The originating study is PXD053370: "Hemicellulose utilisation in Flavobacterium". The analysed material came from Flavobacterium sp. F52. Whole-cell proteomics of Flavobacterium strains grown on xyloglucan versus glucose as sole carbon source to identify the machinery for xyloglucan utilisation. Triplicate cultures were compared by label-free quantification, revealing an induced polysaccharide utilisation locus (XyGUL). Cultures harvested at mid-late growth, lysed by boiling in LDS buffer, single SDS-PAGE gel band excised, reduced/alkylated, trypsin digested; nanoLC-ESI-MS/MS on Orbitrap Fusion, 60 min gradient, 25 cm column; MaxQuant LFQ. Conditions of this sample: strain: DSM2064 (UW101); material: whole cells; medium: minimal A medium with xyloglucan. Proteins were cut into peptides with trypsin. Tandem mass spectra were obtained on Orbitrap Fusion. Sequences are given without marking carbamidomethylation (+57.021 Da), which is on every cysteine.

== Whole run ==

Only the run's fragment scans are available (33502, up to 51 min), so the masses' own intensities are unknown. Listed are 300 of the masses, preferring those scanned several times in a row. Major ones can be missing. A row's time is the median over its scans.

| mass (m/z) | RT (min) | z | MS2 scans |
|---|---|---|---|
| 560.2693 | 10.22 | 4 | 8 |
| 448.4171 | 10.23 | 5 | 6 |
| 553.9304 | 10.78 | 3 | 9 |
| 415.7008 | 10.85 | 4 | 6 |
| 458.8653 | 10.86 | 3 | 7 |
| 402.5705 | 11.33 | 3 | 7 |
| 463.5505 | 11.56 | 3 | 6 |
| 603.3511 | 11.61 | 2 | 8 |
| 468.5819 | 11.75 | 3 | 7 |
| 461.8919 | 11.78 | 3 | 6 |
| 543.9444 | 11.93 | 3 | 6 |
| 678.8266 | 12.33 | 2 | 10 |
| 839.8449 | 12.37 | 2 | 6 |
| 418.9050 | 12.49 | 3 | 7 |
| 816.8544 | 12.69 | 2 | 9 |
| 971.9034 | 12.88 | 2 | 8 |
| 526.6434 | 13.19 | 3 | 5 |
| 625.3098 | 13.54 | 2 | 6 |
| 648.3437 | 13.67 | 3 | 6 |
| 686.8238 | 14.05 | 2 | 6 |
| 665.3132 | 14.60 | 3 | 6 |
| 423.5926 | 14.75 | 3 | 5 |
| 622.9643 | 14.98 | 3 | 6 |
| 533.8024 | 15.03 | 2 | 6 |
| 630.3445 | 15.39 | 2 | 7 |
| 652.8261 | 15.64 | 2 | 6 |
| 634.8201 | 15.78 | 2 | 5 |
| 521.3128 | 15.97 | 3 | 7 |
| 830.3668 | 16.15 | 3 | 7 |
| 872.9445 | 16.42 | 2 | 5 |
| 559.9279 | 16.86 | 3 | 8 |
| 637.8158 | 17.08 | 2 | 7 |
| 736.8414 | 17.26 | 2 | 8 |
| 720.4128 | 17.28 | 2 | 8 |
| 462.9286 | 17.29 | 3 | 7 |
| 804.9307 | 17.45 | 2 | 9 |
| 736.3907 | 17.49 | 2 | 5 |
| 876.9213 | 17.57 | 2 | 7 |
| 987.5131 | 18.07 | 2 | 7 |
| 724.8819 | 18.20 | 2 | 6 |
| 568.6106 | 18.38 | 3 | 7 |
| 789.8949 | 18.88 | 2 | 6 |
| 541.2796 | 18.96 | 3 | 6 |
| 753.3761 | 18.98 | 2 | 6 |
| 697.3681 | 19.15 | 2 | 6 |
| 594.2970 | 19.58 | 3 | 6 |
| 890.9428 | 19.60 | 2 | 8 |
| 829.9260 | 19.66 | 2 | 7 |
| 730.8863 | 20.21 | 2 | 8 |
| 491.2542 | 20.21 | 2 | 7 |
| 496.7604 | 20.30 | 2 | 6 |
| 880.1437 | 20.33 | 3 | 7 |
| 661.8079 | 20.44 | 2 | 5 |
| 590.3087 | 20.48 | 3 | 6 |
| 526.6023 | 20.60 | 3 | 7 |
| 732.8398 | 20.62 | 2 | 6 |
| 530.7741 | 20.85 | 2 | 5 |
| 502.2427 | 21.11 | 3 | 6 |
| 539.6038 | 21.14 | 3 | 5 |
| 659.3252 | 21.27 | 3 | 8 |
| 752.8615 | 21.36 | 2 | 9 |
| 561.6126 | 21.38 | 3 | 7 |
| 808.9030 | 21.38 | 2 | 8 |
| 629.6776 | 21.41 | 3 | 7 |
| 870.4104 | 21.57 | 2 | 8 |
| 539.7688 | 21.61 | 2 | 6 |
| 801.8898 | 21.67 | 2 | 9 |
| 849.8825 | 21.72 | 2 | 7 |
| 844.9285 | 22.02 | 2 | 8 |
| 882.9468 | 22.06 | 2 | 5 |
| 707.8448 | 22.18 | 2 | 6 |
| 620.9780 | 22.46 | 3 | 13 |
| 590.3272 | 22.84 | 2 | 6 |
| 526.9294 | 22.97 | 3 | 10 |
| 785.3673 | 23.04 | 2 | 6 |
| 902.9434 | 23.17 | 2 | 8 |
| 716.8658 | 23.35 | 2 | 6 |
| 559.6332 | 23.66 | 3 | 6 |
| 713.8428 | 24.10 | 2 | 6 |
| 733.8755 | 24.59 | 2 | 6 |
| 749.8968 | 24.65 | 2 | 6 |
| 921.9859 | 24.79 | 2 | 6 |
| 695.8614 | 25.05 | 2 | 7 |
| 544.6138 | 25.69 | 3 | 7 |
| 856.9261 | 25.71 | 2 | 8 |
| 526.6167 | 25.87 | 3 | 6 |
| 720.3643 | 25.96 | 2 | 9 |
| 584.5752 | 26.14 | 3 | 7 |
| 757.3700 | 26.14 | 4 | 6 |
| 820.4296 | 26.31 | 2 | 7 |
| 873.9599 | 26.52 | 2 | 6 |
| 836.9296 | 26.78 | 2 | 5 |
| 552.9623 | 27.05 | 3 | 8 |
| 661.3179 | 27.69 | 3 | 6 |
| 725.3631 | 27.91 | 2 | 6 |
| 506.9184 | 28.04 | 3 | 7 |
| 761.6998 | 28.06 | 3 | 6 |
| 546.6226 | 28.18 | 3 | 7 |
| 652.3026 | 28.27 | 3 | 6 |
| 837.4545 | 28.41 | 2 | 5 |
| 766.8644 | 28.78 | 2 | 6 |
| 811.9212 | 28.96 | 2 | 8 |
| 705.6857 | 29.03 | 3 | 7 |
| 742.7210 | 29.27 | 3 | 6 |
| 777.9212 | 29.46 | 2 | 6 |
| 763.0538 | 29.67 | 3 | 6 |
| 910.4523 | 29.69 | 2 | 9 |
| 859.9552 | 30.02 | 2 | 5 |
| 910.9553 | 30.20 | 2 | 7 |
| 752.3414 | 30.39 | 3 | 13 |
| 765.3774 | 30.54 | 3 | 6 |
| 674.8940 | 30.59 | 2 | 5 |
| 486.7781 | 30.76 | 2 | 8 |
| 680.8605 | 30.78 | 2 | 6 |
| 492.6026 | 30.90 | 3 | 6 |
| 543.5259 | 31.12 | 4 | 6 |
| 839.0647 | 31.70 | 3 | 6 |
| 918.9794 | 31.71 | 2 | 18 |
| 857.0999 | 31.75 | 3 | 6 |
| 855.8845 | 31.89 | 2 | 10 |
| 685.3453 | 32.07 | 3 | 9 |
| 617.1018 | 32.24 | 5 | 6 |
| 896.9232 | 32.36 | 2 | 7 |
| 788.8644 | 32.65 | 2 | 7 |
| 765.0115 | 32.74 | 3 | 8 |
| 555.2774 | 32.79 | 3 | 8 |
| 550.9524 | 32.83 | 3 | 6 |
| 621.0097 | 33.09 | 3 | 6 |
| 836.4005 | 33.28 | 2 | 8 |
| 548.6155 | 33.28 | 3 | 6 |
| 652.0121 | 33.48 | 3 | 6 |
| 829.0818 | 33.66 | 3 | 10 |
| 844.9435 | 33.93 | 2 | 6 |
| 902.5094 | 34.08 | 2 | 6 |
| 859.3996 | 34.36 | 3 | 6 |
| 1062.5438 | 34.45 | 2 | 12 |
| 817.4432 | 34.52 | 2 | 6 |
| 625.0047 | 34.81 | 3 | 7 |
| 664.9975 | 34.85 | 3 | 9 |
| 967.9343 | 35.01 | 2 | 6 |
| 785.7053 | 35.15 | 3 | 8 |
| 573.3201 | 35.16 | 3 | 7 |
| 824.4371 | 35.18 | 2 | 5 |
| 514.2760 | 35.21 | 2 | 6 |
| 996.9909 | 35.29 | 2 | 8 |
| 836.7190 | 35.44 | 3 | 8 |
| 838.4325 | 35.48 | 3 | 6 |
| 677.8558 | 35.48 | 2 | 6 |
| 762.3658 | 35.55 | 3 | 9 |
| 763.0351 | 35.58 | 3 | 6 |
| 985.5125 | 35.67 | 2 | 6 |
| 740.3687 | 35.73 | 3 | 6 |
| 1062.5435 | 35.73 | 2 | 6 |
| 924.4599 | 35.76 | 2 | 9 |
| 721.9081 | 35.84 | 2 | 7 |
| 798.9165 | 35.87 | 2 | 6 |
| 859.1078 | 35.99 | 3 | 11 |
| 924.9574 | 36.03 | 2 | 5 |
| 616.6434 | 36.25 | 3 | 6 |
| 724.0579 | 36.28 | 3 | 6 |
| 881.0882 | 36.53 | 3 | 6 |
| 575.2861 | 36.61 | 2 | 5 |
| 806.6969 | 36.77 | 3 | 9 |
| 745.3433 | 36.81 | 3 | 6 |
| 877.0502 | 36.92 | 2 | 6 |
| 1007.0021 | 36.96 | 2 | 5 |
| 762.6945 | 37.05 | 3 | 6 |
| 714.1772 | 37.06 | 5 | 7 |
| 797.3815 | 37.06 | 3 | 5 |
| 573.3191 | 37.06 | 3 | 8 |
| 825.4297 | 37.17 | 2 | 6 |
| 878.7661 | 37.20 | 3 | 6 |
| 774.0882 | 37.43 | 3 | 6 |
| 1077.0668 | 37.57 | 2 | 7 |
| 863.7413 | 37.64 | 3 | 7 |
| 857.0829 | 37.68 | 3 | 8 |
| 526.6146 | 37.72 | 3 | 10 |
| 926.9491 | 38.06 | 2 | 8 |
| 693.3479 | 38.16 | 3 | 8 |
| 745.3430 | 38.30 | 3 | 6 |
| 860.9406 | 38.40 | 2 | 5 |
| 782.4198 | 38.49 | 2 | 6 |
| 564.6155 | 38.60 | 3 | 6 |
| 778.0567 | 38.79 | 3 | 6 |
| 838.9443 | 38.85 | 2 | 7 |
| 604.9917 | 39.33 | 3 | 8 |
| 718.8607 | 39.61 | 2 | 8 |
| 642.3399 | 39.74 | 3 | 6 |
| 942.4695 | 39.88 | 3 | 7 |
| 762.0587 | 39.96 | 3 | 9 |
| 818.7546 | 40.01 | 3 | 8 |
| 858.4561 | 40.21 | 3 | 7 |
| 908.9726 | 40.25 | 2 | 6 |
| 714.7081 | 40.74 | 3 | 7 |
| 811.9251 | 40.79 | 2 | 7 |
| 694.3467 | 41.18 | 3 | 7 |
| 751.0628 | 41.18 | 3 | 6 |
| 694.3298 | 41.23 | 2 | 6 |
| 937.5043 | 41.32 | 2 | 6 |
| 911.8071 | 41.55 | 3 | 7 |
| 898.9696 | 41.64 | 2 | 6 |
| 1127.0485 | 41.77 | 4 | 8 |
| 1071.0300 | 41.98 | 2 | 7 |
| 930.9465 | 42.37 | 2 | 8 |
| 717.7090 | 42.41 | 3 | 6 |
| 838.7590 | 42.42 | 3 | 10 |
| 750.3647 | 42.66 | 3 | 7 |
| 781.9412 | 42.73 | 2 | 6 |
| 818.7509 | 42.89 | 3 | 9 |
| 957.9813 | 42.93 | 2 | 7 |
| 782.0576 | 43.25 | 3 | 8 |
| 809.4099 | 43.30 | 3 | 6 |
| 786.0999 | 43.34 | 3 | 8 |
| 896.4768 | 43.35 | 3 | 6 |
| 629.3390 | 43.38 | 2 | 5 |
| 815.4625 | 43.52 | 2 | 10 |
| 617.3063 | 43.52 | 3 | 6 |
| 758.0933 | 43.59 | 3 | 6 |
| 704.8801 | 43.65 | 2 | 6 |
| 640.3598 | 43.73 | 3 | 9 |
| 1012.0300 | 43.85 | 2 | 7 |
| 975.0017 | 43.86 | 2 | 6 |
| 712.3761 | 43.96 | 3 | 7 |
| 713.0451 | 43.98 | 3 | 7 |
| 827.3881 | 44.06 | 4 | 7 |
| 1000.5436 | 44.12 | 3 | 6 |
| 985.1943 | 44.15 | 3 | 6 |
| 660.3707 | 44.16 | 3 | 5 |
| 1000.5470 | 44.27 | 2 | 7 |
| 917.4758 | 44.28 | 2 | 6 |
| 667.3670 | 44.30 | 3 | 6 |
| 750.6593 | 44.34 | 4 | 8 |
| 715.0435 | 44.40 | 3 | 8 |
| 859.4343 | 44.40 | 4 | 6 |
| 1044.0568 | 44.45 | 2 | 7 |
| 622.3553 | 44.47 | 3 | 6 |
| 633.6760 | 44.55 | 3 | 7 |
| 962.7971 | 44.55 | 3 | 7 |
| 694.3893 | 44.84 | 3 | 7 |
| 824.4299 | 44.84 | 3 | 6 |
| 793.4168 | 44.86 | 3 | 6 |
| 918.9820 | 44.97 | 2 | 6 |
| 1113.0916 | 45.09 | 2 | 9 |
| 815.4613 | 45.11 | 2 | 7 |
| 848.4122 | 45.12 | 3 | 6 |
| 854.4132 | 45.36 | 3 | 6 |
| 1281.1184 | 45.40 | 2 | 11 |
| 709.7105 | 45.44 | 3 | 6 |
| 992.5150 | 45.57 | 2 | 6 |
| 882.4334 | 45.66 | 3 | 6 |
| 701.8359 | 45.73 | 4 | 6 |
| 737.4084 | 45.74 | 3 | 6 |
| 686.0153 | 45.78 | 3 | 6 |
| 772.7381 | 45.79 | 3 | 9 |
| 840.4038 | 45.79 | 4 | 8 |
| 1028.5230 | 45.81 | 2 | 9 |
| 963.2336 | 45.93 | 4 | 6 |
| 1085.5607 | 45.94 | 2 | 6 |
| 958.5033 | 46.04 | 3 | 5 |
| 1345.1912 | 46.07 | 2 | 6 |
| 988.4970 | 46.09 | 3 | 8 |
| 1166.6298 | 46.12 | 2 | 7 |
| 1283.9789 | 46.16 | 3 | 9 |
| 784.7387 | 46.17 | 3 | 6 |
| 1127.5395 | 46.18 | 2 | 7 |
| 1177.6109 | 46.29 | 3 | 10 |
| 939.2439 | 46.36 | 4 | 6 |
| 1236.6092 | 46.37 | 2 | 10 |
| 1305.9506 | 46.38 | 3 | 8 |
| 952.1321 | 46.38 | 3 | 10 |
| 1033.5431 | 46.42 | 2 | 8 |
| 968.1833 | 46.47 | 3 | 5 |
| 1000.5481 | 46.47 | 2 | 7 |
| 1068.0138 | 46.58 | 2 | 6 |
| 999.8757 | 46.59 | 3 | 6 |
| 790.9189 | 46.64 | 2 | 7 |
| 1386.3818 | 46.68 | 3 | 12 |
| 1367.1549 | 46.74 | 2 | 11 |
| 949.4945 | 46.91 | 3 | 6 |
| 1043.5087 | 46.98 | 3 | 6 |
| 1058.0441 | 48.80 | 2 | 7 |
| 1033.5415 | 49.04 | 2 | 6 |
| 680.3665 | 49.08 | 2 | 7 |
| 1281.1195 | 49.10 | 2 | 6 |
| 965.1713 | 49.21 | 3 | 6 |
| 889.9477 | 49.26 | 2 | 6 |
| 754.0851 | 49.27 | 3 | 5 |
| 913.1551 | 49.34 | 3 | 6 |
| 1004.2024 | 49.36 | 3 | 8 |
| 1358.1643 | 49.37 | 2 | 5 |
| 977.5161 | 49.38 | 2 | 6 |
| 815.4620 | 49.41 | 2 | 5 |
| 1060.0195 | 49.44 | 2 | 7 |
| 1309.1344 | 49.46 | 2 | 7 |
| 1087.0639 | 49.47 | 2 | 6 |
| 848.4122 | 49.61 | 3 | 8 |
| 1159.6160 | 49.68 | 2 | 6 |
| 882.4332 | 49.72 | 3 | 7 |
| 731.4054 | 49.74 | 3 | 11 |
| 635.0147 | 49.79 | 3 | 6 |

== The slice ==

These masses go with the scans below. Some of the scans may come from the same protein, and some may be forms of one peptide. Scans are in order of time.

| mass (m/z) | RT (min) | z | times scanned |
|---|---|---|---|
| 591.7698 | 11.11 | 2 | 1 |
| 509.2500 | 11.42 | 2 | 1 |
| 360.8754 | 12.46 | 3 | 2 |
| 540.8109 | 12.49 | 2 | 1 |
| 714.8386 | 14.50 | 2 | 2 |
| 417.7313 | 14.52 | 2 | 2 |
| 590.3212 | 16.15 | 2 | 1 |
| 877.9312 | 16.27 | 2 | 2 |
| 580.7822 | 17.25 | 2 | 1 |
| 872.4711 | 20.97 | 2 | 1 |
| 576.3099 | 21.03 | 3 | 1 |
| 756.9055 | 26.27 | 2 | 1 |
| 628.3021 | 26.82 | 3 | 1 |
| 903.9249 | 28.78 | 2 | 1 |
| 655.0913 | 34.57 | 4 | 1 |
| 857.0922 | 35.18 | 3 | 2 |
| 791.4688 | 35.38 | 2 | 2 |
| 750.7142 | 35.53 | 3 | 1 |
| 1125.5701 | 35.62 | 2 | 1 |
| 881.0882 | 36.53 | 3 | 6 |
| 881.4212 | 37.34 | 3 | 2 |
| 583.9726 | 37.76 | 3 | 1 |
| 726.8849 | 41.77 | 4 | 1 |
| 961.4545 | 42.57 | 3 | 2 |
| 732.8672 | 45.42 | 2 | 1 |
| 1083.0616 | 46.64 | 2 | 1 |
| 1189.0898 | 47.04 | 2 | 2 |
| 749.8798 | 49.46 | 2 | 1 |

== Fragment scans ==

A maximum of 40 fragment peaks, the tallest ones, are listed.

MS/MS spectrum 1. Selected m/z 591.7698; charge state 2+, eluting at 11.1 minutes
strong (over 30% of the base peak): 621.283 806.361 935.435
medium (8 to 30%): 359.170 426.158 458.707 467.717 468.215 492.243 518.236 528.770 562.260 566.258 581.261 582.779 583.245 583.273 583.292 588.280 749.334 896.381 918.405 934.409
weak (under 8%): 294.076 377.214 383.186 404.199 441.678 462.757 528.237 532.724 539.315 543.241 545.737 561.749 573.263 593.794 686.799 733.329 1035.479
Ranking:
  FTQGQEDTTR, 99%
Assigned peaks: y7 = 806.36 | y5 = 621.28 | y9 2+ = 518.24 | y8 = 934.41 | b3-H2O = 359.17 | y6 = 749.33 | y8-H2O 2+ = 458.71 | y8 2+ = 467.72 | y4 = 492.24 | b5 = 562.26 | y3 = 377.21 | y9 = 1035.48

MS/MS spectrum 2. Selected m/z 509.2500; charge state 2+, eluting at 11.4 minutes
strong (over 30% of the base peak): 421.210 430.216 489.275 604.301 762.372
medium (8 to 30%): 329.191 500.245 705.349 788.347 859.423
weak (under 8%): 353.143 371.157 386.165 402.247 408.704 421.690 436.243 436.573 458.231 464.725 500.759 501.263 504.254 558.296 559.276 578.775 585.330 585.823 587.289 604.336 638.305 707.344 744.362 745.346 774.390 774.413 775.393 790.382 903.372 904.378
Ranking: unknown

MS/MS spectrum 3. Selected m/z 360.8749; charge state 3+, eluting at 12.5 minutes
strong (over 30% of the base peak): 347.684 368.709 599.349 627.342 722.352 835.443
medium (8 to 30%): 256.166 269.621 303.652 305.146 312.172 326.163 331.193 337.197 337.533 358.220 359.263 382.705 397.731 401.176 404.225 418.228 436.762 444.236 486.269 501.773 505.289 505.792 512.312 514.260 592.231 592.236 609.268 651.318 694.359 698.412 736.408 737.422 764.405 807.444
Ranking:
  AHDRELIVK, 90%
Source protein: Isocitrate dehydrogenase [NADP] (SAMN02927916_1731, A0ABY0LKU1, Flavobacterium anhuiense)
Assigned peaks: b6 = 722.35 | b7 = 835.44 | y7 2+ = 436.76 | y8 3+ M+1 = 337.53 | a6 = 694.36 | internal DREL = 514.26 | b5 = 609.27 | y8 3+ = 337.20 | internal DRE = 401.18 | b5 2+ = 305.15 | b5-NH3 = 592.24 | a7 = 807.44 | y8 2+ = 505.29 | b7 2+ = 418.23 | y3 = 359.26

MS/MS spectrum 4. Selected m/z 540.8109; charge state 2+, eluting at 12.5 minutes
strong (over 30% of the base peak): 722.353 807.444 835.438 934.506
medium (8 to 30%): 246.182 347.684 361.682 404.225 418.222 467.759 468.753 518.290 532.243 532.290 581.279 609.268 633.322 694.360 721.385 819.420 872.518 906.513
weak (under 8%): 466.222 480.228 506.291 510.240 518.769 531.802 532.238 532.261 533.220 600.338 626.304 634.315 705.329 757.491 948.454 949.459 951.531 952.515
Same neutral mass as scan 3, at another charge and at about the same time. Recurring here: that scan's b5, b6, b7 and b7 2+.
Ranking:
  AHDRELIVK, 99%
Source protein: Isocitrate dehydrogenase [NADP] (SAMN02927916_1731, A0ABY0LKU1, Flavobacterium anhuiense)
Assigned peaks: b7 = 835.44 | b6 = 722.35 | b8 = 934.51 | a7 = 807.44 | a6 = 694.36 | b7 2+ = 418.22 | b6 2+ = 361.68 | b5 = 609.27 | y2 = 246.18 | y7 = 872.52 | parent-NH3 2+ = 532.29 | a8 = 906.51 | b8 2+ = 467.76 | a5 = 581.28 | b6-NH3 = 705.33 | y6 = 757.49 | b4 = 480.23 | parent-H2O 2+ = 531.80

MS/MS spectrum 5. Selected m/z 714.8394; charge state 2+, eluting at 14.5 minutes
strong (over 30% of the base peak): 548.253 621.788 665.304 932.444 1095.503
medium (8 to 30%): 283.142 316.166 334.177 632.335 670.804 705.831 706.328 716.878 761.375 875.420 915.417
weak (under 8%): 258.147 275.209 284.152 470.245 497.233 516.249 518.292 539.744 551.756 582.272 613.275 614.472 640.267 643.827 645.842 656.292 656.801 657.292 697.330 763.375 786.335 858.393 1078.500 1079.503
Ranking:
  VSFYGNENNKEK, 99%
Assigned peaks: y8 = 932.44 | y11 2+ = 665.30 | y10 2+ = 621.79 | y9 = 1095.50 | y9 2+ = 548.25 | parent-NH3 2+ = 706.33 | b3-H2O = 316.17 | y6 = 761.38 | y7 = 875.42 | y8-NH3 = 915.42 | b3 = 334.18 | y5 = 632.34 | parent-H2O 2+ = 705.83 | y10-NH3 2+ = 613.28 | y11-NH3 2+ = 656.80 | b4 = 497.23 | y11-H2O 2+ = 656.29 | y4 = 518.29 | y9-NH3 2+ = 539.74 | y2-H2O = 258.15 | y7-NH3 = 858.39

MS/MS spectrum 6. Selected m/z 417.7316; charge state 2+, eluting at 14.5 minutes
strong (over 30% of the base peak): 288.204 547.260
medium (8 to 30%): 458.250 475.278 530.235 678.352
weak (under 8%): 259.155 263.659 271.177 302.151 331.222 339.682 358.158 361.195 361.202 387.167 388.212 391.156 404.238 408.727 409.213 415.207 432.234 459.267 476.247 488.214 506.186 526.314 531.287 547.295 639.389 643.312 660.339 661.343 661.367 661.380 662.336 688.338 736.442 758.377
Ranking:
  RFGADIR, 99%
Source protein: Thioredoxin reductase (trxB, A0AAC9D0Q5, Flavobacterium anhuiense)
Assigned peaks: b5 = 547.26 | y2 = 288.20 | b5-NH3 = 530.24 | y6 = 678.35 | y5 = 531.29 | y2-NH3 = 271.18 | b4 = 432.23 | parent-NH3 2+ = 409.21 | b4-NH3 = 415.21 | b3 = 361.20 | b6-NH3 = 643.31 | y6 2+ = 339.68 | b6 = 660.34 | a4 = 404.24 | parent-H2O 2+ = 408.73

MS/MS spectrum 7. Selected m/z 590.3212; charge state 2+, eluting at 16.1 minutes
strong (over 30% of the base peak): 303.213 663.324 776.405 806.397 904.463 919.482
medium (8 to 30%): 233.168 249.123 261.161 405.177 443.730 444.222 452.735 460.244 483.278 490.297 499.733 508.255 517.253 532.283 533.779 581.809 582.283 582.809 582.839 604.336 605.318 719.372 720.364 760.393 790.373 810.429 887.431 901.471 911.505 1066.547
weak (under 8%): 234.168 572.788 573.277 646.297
Ranking:
  IFLSDNTNKK, 99%
Source protein: Lipoprotein (BB050_02756, A0AAC9D0R8, Flavobacterium anhuiense)
Assigned peaks: y7 = 806.40 | y8 = 919.48 | y9 = 1066.55 | a2 = 233.17 | b2 = 261.16 | b9-H2O 2+ = 508.26 | y9 2+ = 533.78 | y5 = 604.34 | y8 2+ = 460.24 | y6 = 719.37 | b8-H2O = 887.43 | y4 = 490.30 | parent-NH3 2+ = 581.81 | y8-H2O = 901.47 | a2 M+1 = 234.17

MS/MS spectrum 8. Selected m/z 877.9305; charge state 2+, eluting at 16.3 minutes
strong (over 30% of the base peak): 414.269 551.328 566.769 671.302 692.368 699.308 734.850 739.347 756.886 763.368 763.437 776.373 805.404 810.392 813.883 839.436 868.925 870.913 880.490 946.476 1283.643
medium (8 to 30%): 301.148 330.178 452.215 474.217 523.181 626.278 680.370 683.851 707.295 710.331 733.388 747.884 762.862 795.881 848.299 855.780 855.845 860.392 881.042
Ranking:
  WGEVHTVEHEHPLGK, 99%
Assigned peaks: y4 = 414.27 | parent-H2O 2+ = 868.93 | b13 2+ = 776.37 | y5 = 551.33 | y8 = 946.48 | b11 2+ = 671.30 | y11 = 1283.64 | b6 = 710.33 | y6 = 680.37 | b14-H2O 2+ = 795.88

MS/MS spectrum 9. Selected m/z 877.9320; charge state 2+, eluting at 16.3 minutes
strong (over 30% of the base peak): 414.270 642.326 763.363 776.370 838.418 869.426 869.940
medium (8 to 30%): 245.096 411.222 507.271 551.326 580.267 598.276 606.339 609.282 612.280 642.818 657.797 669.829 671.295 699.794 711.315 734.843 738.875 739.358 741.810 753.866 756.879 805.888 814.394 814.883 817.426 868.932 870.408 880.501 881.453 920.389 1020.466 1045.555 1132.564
Same precursor as scan 8 and at about the same time. Shared peaks include that scan's b11 2+, b13 2+, y4 and y5.
Ranking:
  WGEVHTVEHEHPLGK, 99%
Assigned peaks: y4 = 414.27 | y11 2+ = 642.33 | parent-NH3 2+ = 869.43 | b13 2+ = 776.37 | parent-H2O 2+ = 868.93 | y7 = 817.43 | b5 = 609.28 | y5 = 551.33 | y9 = 1045.56 | b11 2+ = 671.30

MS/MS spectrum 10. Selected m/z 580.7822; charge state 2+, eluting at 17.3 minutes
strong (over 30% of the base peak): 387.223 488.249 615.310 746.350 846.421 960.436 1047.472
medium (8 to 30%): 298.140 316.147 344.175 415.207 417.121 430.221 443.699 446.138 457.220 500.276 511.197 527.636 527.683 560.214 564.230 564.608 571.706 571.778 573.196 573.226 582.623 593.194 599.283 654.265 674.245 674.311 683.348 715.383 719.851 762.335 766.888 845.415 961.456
Ranking:
  LSDVMQGGPEK, 99%
Assigned peaks: y10 = 1047.47 | y7 = 746.35 | y6 = 615.31 | y9 = 960.44 | parent-H2O 2+ = 571.78 | b3-H2O = 298.14 | b3 = 316.15 | y8 = 845.42 | y4 = 430.22 | b6 = 674.31

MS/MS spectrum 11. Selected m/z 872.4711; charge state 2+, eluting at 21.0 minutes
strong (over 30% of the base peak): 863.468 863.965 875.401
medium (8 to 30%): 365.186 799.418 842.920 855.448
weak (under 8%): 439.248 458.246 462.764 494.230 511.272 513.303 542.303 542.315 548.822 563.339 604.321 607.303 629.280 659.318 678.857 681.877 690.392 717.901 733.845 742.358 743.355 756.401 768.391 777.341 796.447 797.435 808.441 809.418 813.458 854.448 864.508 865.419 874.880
Ranking:
  QKAESLRPQVLEMSK, 90%
Assigned peaks: parent-NH3 2+ = 863.97 | parent-H2O 2+ = 863.47 | b14 2+ = 799.42 | y3 = 365.19 | y14 2+ = 808.44 | y5 = 607.30 | b7 = 813.46 | b12-NH3 2+ = 681.88 | b9-NH3 2+ = 511.27 | b12 2+ = 690.39 | y4 = 494.23 | b7-NH3 = 796.45

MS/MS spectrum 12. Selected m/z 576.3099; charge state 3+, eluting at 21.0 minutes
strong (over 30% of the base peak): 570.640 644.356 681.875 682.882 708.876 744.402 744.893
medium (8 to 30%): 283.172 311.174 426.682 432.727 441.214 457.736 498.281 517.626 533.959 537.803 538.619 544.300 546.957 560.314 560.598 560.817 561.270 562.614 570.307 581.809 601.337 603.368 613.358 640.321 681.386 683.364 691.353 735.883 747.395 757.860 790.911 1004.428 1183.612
Ranking:
  [Gln->pyro-Glu]-QKAESLRPQVLEMSK, 99%
Assigned peaks: y11 2+ = 644.36 | parent-NH3 3+ = 570.64 | y12 2+ = 708.88 | y13 2+ = 744.40 | b12 2+ = 681.88 | parent-H2O 3+ = 570.31 | b10 2+ = 560.82 | y13-NH3 2+ = 735.88 | b13 2+ = 747.40 | y9 2+ = 544.30 | a3 = 283.17 | b14 2+ = 790.91 | b3 = 311.17 | y8-NH3 2+ = 457.74 | b6 = 640.32

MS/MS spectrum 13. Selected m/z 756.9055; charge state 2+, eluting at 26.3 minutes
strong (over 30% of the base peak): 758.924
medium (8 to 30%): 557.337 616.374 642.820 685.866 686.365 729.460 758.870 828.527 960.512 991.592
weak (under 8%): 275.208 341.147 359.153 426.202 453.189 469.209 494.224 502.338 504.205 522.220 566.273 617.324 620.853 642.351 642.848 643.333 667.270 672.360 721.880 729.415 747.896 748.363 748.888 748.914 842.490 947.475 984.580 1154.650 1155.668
Ranking:
  AASEYYVINNLKK, 99%
Assigned peaks: y6 = 729.46 | y8 = 991.59 | y7 = 828.53 | y11 2+ M+1 = 686.37 | y5 = 616.37 | y11 2+ = 685.87 | b4-H2O = 341.15 | parent-H2O 2+ = 747.90 | b5 = 522.22 | b4 = 359.15 | y4 = 502.34 | b6-H2O = 667.27 | y9 = 1154.65 | y2 = 275.21 | a5 = 494.22 | internal YYV = 426.20 | y10 2+ M+1 = 642.85 | b5-H2O = 504.21 | y10 2+ = 642.35

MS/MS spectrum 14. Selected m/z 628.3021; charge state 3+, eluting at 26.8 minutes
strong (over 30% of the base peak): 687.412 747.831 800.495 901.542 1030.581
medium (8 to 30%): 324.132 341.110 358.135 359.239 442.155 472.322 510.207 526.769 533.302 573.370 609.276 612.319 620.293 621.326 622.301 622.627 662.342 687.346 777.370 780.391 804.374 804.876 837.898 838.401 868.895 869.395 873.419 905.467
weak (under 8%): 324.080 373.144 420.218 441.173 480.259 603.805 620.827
Ranking:
  HADWVGEEDRIGELEK, 99%
Assigned peaks: b13 2+ = 747.83 | b15 2+ M+1 = 869.40 | y14 2+ M+1 = 838.40 | y15 2+ = 873.42 | b14 2+ M+1 = 804.88 | b15 2+ = 868.90 | b3 = 324.13 | b14 2+ = 804.37 | y14 2+ = 837.90 | b4 = 510.21 | y13 2+ = 780.39 | b5 = 609.28 | y12 2+ = 687.35 | parent-NH3 3+ = 622.63 | parent-H2O 3+ = 622.30 | y8 2+ = 480.26

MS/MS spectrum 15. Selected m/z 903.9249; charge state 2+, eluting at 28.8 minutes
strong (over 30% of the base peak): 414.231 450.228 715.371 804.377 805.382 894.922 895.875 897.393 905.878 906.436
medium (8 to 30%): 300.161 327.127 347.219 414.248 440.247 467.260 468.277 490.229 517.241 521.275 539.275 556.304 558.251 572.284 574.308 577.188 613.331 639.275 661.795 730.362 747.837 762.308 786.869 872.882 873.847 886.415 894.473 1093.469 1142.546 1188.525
Ranking:
  QAITAAGTGCMAALDAER, 90%
Source protein: Thioredoxin reductase (trxB, A0AAC9D0Q5, Flavobacterium anhuiense)
Assigned peaks: parent-H2O 2+ = 894.92 | b4 = 414.23 | y16 2+ = 804.38 | b5-H2O = 467.26 | y4 = 490.23 | b6 = 556.30 | b7 = 613.33 | y13 2+ = 661.80 | b6-NH3 = 539.28 | y15 2+ = 747.84 | y10 = 1093.47

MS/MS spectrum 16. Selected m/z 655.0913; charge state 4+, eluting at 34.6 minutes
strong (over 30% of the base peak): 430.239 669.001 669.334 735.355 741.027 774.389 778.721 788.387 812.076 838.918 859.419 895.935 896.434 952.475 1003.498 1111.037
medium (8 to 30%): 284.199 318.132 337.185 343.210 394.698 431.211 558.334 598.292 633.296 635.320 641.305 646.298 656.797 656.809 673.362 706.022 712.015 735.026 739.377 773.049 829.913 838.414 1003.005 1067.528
Ranking:
  AIVLSETLDQANDKFLAN[Deamidated]DKSPAR, 99%
Source protein: Isocitrate dehydrogenase [NADP] (SAMN02927916_1731, A0ABY0LKU1, Flavobacterium anhuiense)
Assigned peaks: y20 3+ = 741.03 | y16 2+ M+1 = 896.43 | y16 2+ = 895.94 | y18 3+ M+1 = 669.33 | y14 2+ = 774.39 | y20 2+ = 1111.04 | y7 = 788.39 | y18 3+ = 669.00 | y21 3+ = 778.72 | y8 = 859.42 | y4 = 430.24 | y17 2+ = 952.48 | y15-NH3 2+ = 829.91 | y5 = 558.33 | b3 = 284.20 | y17 3+ = 635.32 | y18 2+ = 1003.01 | y19 2+ = 1067.53 | y19 3+ = 712.02 | internal LSET = 431.21 | y7 2+ = 394.70 | y6 = 673.36 | y6 2+ = 337.19 | y15 2+ = 838.41 | y3 = 343.21

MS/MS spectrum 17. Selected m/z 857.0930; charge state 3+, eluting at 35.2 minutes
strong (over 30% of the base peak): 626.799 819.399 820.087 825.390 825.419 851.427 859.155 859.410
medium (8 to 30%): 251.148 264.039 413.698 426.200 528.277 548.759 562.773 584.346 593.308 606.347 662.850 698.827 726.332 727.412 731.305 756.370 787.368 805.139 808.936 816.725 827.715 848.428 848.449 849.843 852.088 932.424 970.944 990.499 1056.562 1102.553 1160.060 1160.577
Ranking:
  LHDAGVYSVLVYQETYHQGVYK, 90%
Assigned peaks: b8-H2O = 825.39 | parent-NH3 3+ = 851.43 | y10 2+ = 626.80 | y21 3+ = 819.40 | y20 2+ = 1160.06 | b10 2+ = 528.28 | b7 = 756.37 | b6 = 593.31 | b2 = 251.15 | y9 2+ = 562.77 | y19 2+ = 1102.55

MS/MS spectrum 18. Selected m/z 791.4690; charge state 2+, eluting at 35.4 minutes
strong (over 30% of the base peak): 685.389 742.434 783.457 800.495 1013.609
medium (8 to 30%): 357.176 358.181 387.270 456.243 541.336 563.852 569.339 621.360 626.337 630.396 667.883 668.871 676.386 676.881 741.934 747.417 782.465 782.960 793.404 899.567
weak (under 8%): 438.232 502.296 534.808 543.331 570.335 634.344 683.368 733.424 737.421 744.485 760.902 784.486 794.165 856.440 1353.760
Ranking:
  VLQDLNVGIKDVIR, 99%
Assigned peaks: y12 2+ = 685.39 | y7 = 800.50 | parent-NH3 2+ M+1 = 783.46 | y9 = 1013.61 | y11 2+ = 621.36 | y12-NH3 2+ = 676.88 | parent-NH3 2+ = 782.96 | b4 = 456.24 | y13 2+ = 741.93 | y3 = 387.27 | y5 = 630.40 | parent-H2O 2+ = 782.47 | y8 = 899.57 | y10 2+ = 563.85 | y12-H2O 2+ = 676.39 | internal LQD = 357.18 | b6 = 683.37 | b4-H2O = 438.23 | y13-NH3 2+ = 733.42 | y4 = 502.30

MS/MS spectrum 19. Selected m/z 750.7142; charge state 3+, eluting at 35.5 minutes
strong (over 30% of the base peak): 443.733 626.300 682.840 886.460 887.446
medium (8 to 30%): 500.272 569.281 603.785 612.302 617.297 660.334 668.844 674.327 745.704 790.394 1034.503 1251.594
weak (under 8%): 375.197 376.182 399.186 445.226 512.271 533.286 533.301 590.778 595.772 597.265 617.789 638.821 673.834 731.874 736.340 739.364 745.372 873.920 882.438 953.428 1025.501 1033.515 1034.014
Ranking:
  ALDSLHLGSQDNLPSDVLNNK, 90%
Assigned peaks: y8 = 886.46 | b12 2+ = 626.30 | b13 2+ = 682.84 | y8 2+ = 443.73 | b13-NH3 2+ = 674.33 | b5 = 500.27 | b12-H2O 2+ = 617.30 | b12 = 1251.59 | b11 2+ = 569.28 | b12-NH3 2+ = 617.79 | y19 2+ M+1 = 1034.01 | b13-H2O 2+ = 673.83 | internal PSDVL = 512.27 | y3 = 375.20 | y19 2+ = 1033.52 | internal PSDV = 399.19

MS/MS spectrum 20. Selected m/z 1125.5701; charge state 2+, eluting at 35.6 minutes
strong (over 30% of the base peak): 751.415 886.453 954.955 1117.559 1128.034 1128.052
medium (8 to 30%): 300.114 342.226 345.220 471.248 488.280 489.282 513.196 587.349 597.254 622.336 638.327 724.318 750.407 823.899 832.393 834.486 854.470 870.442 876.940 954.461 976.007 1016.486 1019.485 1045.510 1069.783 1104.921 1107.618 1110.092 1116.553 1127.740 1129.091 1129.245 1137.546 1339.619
Ranking:
  ALDSLHLGSQDNLPSDVLNNK, 90%
Assigned peaks: y8 = 886.45 | b7 = 750.41 | y5 = 587.35 | parent-H2O 2+ = 1116.55 | b16 2+ = 832.39 | internal PSD = 300.11 | b11 = 1137.55 | y18 2+ = 976.01 | y4 = 488.28 | y4-NH3 = 471.25 | y12-NH3 = 1339.62

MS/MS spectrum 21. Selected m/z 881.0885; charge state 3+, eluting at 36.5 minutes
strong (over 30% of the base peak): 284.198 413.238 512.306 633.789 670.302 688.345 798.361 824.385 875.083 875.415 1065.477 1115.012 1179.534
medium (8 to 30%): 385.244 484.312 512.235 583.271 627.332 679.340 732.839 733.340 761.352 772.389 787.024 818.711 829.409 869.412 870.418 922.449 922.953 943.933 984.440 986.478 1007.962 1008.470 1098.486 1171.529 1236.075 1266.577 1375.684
Ranking:
  GLLEVDQDHLGPTPANWQSADYSK, 99%
Assigned peaks: y11 2+ = 633.79 | y19 2+ = 1065.48 | y20 2+ = 1115.01 | parent-NH3 3+ = 875.42 | y21 2+ = 1179.53 | y22 3+ = 824.39 | b4 = 413.24 | b13 2+ = 688.35 | b5 = 512.31 | y6 = 670.30 | parent-H2O 3+ = 875.08 | b3 = 284.20 | y7 = 798.36 | y22 2+ = 1236.08 | y11 = 1266.58 | y8 = 984.44 | y18 2+ M+1 = 1008.47 | y14 2+ = 761.35 | y9 = 1098.49 | b16 2+ = 829.41 | b18 2+ = 986.48 | b15 2+ = 772.39 | y13 2+ M+1 = 733.34 | y17 2+ = 943.93 | y13 2+ = 732.84 | y18 2+ = 1007.96 | b17 2+ M+1 = 922.95 | a5 = 484.31 | b13 = 1375.68 | b17 2+ = 922.45 | b6 = 627.33 | b13-H2O 2+ = 679.34 | b8 = 870.42 | y5 = 583.27 | a4 = 385.24 | y4 = 512.24

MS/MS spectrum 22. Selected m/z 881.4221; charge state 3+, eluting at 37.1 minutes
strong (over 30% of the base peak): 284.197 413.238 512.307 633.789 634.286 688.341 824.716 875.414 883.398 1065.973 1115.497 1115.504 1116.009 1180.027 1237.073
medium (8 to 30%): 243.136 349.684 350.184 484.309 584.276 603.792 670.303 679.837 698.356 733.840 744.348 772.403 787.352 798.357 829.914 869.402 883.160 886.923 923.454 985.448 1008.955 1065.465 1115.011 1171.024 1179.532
Ranking:
  GLLEVDQDHLGPTPAN[Deamidated]WQSADYSK, 45%
  GLLEVDQDHLGPTPANWQSADYSK at M+1, 40%
Assigned peaks (top candidate): y11 2+ = 634.29 | y19 2+ = 1065.97 | parent-H2O 3+ = 875.41 | y21 2+ = 1180.03 | y20 2+ M+1 = 1116.01 | b4 = 413.24 | y22 3+ = 824.72 | b3 = 284.20 | b13 2+ = 688.34 | b5 = 512.31 | y20 2+ = 1115.50 | a5 = 484.31 | b21-NH3 2+ = 1115.01 | b13-NH3 2+ = 679.84 | y6 = 670.30 | b16 2+ = 829.91 | internal LE = 243.14 | b15 2+ = 772.40 | y16 2+ = 886.92 | y7 = 798.36 | y21-H2O 2+ = 1171.02

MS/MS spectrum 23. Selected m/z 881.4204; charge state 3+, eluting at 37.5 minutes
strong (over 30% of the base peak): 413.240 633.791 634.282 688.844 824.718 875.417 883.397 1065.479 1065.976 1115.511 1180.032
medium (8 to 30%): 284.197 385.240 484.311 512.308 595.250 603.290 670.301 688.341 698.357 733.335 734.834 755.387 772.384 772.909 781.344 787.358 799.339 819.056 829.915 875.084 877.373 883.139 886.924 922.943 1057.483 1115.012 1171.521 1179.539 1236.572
Against scan 21, this peptide measures about 1.00 Da heavier. Shared peaks include scan 21's b3, b4, b5, b13 2+, b15 2+ and y6. Moved by the same mass, divided by the ion's charge: scan 21's b16 2+ to 829.92, b17 2+ to 922.94, y11 2+ to 634.28, y13 2+ to 733.34, y19 2+ to 1065.98.
Ranking:
  GLLEVDQDHLGPTPAN[Deamidated]WQSADYSK, 55%
  GLLEVDQDHLGPTPANWQ[Deamidated]SADYSK, 35%
The peaks do not settle the modification site.
Assigned peaks (top candidate): y11 2+ = 634.28 | y19 2+ = 1065.98 | y20 2+ = 1115.51 | y21 2+ = 1180.03 | parent-H2O 3+ = 875.42 | y22 3+ = 824.72 | b13 2+ M+1 = 688.84 | b4 = 413.24 | y22 2+ = 1236.57 | b13 2+ = 688.34 | y6 = 670.30 | b15 2+ = 772.38 | b3 = 284.20 | b5 = 512.31 | y21-NH3 2+ = 1171.52 | b21-NH3 2+ = 1115.01 | b17 2+ = 922.94 | y13 2+ = 733.34 | a5 = 484.31 | y7-NH3 = 781.34 | b16 2+ = 829.92 | b20-NH3 2+ = 1057.48 | y16 2+ = 886.92 | b7 = 755.39

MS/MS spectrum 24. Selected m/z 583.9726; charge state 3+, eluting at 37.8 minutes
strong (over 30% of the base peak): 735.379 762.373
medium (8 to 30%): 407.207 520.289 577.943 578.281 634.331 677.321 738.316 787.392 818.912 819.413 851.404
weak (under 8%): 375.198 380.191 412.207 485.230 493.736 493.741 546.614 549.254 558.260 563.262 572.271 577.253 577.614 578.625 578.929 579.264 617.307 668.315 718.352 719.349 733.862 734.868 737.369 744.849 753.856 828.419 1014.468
Ranking:
  LIGLDLSHNPISDAER, 99%
Assigned peaks: y14 2+ = 762.37 | y15 2+ M+1 = 819.41 | y12 2+ = 677.32 | y15 2+ = 818.91 | y7 = 787.39 | y5 = 577.25 | y3 = 375.20 | y10 2+ = 563.26 | y14-NH3 2+ = 753.86 | y13 2+ = 733.86 | y12-H2O 2+ = 668.32
Looks chimeric with: LEHWGDLYTNITMR (3+, m/z 583.62): b3 = 380.19 | y3 = 407.21 | y4 = 520.29 | y5 = 634.33 | y6 = 735.38 | b6 = 738.32 | b7 = 851.40 | b8 = 1014.47

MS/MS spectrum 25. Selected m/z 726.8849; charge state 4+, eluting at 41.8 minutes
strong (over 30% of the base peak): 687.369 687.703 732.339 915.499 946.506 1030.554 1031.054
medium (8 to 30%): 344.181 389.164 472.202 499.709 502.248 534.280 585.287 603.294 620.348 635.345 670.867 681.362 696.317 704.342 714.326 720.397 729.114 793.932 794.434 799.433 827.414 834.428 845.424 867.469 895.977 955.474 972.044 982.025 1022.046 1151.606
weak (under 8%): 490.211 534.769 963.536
Ranking:
  TTGETIEIPATGFFVAIGHKPNTDIFK, 80%
  TTGEITEIPATGFFVAIGHKPNTDIFK, 15%
Another sequence also explains some of the peaks.
Source protein: Thioredoxin reductase (trxB, A0AAC9D0Q5, Flavobacterium anhuiense), if the peptide is right
Assigned peaks (top candidate): y19 3+ M+1 = 687.70 | y19 2+ M+1 = 1031.05 | y19 3+ = 687.37 | y19 2+ = 1030.55 | b7 = 732.34 | y17 2+ = 946.51 | y16 2+ = 895.98 | b7-H2O = 714.33 | b8 = 845.42 | y13 2+ = 720.40 | b8-H2O = 827.41 | y12 2+ = 670.87 | b6 = 603.29 | b6-H2O = 585.29 | y14 2+ M+1 = 794.43 | y15 2+ = 867.47 | b4 = 389.16 | b5-H2O = 472.20 | y18 2+ = 982.03 | a7 = 704.34 | y7 = 834.43 | y14 2+ = 793.93 | y21 2+ = 1151.61 | internal ETI = 344.18 | y11 2+ = 635.35 | y19-NH3 2+ = 1022.05 | b5 = 490.21

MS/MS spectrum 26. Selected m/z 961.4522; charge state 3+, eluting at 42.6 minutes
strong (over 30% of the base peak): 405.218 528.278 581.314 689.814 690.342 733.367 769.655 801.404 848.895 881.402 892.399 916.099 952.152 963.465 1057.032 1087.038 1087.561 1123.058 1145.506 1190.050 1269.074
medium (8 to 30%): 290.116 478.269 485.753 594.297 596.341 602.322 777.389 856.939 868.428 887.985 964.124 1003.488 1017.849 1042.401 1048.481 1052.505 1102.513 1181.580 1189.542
Ranking:
  TGSFISSTFYGDKLPDWVTEFNNEK, 60%
Assigned peaks: b21 2+ = 1190.05 | y11 2+ = 689.81 | y7 = 881.40 | b15 2+ = 801.40

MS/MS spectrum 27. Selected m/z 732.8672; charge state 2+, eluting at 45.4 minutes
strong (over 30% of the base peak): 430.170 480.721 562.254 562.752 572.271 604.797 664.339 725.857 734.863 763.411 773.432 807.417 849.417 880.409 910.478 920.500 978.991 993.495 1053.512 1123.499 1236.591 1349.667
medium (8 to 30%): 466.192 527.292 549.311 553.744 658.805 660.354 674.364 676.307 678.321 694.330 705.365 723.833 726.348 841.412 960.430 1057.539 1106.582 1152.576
Ranking:
  NEWFVFHYIIP, 99%
Assigned peaks: b3 = 430.17 | b9 = 1236.59 | b8 2+ M+1 = 562.75 | b8 = 1123.50 | b8 2+ = 562.25 | b7 2+ = 480.72 | b10 = 1349.67 | b5 = 676.31 | b8-NH3 2+ = 553.74 | b7 = 960.43
Looks chimeric with: ISLVGFGSWSVSAR (2+, m/z 733.39): y6 = 705.37 | y8 = 849.42 | y10 = 1053.51 | y11 = 1152.58

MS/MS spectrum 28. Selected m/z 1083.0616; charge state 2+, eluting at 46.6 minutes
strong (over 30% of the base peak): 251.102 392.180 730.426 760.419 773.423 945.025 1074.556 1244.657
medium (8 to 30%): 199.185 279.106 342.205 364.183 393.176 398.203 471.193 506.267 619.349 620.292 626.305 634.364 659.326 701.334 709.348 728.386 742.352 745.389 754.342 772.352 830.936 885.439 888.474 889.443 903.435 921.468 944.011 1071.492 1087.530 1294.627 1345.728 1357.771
Ranking:
  DYLIDSTLEILEQELDKK, 90%
Source protein: Sensory transduction protein LytR (lytR_2, A0AAC9GIX2, Flavobacterium anhuiense)
Assigned peaks: b3 = 392.18 | parent-NH3 2+ = 1074.56 | y6 = 760.42 | a2 = 251.10 | y13 2+ = 773.42 | y10 = 1244.66 | b8-H2O = 903.44 | b8 = 921.47 | y11 = 1357.77 | y14 2+ = 830.94 | b5 = 620.29 | y16 2+ = 944.01 | a3 = 364.18

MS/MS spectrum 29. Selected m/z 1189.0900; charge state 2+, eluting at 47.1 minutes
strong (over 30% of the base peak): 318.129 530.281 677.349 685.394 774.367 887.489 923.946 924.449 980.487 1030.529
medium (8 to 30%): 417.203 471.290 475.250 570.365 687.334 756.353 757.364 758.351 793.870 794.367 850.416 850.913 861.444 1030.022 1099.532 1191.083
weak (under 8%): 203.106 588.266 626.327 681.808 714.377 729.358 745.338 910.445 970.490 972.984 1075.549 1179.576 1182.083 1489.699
Ranking: none found

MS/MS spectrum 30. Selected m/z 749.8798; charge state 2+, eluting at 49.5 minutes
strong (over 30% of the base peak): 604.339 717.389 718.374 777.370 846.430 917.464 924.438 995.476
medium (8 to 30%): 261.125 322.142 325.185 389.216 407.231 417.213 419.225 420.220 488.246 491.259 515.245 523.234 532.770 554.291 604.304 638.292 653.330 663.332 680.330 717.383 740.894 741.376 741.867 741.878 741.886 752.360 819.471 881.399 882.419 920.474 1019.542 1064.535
Ranking:
  YASLFAELNVDTR, 99%
Source protein: Isocitrate dehydrogenase [NADP] (SAMN02927916_1731, A0ABY0LKU1, Flavobacterium anhuiense)
Assigned peaks: y8 = 917.46 | y7 = 846.43 | y6 = 717.39 | y9 2+ = 532.77 | b4-H2O = 417.21 | y9 = 1064.54 | parent-NH3 2+ M+1 = 741.88 | b3 = 322.14 | y5 = 604.30 | parent-NH3 2+ = 741.38 | internal ASLF = 419.23 | b6 = 653.33

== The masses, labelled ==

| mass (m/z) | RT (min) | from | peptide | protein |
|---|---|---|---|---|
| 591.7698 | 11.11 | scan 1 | FTQGQEDTTR | - |
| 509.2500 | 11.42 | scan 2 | no label | - |
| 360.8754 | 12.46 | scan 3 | AHDRELIVK | Isocitrate dehydrogenase [NADP] (A0ABY0LKU1) |
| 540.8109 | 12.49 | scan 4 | AHDRELIVK | Isocitrate dehydrogenase [NADP] (A0ABY0LKU1) |
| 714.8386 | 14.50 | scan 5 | VSFYGNENNKEK | - |
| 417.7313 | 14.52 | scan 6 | RFGADIR | trxB |
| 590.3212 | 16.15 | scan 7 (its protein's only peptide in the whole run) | IFLSDNTNKK | Lipoprotein (A0AAC9D0R8) (rests on one peptide) |
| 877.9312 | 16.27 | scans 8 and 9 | WGEVHTVEHEHPLGK | - |
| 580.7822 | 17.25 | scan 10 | LSDVMQGGPEK | - |
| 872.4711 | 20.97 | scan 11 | QKAESLRPQVLEMSK | - |
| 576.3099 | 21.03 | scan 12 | [Gln->pyro-Glu]-QKAESLRPQVLEMSK | - |
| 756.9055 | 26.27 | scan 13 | AASEYYVINNLKK | - |
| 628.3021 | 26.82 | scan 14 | HADWVGEEDRIGELEK | - |
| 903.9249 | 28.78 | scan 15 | QAITAAGTGCMAALDAER | trxB |
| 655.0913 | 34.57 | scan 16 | AIVLSETLDQANDKFLAN[Deamidated]DKSPAR | Isocitrate dehydrogenase [NADP] (A0ABY0LKU1) |
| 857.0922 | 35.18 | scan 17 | LHDAGVYSVLVYQETYHQGVYK | - |
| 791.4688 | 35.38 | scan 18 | VLQDLNVGIKDVIR | - |
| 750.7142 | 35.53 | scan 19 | ALDSLHLGSQDNLPSDVLNNK | - |
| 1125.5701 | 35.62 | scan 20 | ALDSLHLGSQDNLPSDVLNNK | - |
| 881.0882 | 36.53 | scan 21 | GLLEVDQDHLGPTPANWQSADYSK | - |
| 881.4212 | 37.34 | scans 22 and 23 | GLLEVDQDHLGPTPAN[Deamidated]WQSADYSK (site uncertain) | - |
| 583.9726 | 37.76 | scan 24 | LIGLDLSHNPISDAER | - |
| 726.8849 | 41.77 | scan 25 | TTGETIEIPATGFFVAIGHKPNTDIFK (uncertain) | trxB, if the peptide is right |
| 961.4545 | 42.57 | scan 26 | TGSFISSTFYGDKLPDWVTEFNNEK (uncertain) | - |
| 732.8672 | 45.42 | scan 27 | NEWFVFHYIIP | - |
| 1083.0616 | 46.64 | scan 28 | DYLIDSTLEILEQELDKK | Sensory transduction protein LytR (A0AAC9GIX2) |
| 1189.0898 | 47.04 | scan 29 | no label | - |
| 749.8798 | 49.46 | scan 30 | YASLFAELNVDTR | Isocitrate dehydrogenase [NADP] (A0ABY0LKU1) |

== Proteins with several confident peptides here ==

- Scans 3, 4, 16 and 30: 3 peptides of Isocitrate dehydrogenase [NADP] (SAMN02927916_1731, A0ABY0LKU1, Flavobacterium anhuiense). These scans cover residues 282-294, 491-499 and 624-647 of its 739 residues.
- Scans 6 and 15: 2 peptides of Thioredoxin reductase (trxB, A0AAC9D0Q5, Flavobacterium anhuiense). These scans cover residues 76-82 and 292-309 of its 315 residues. Scan 25 may belong here too.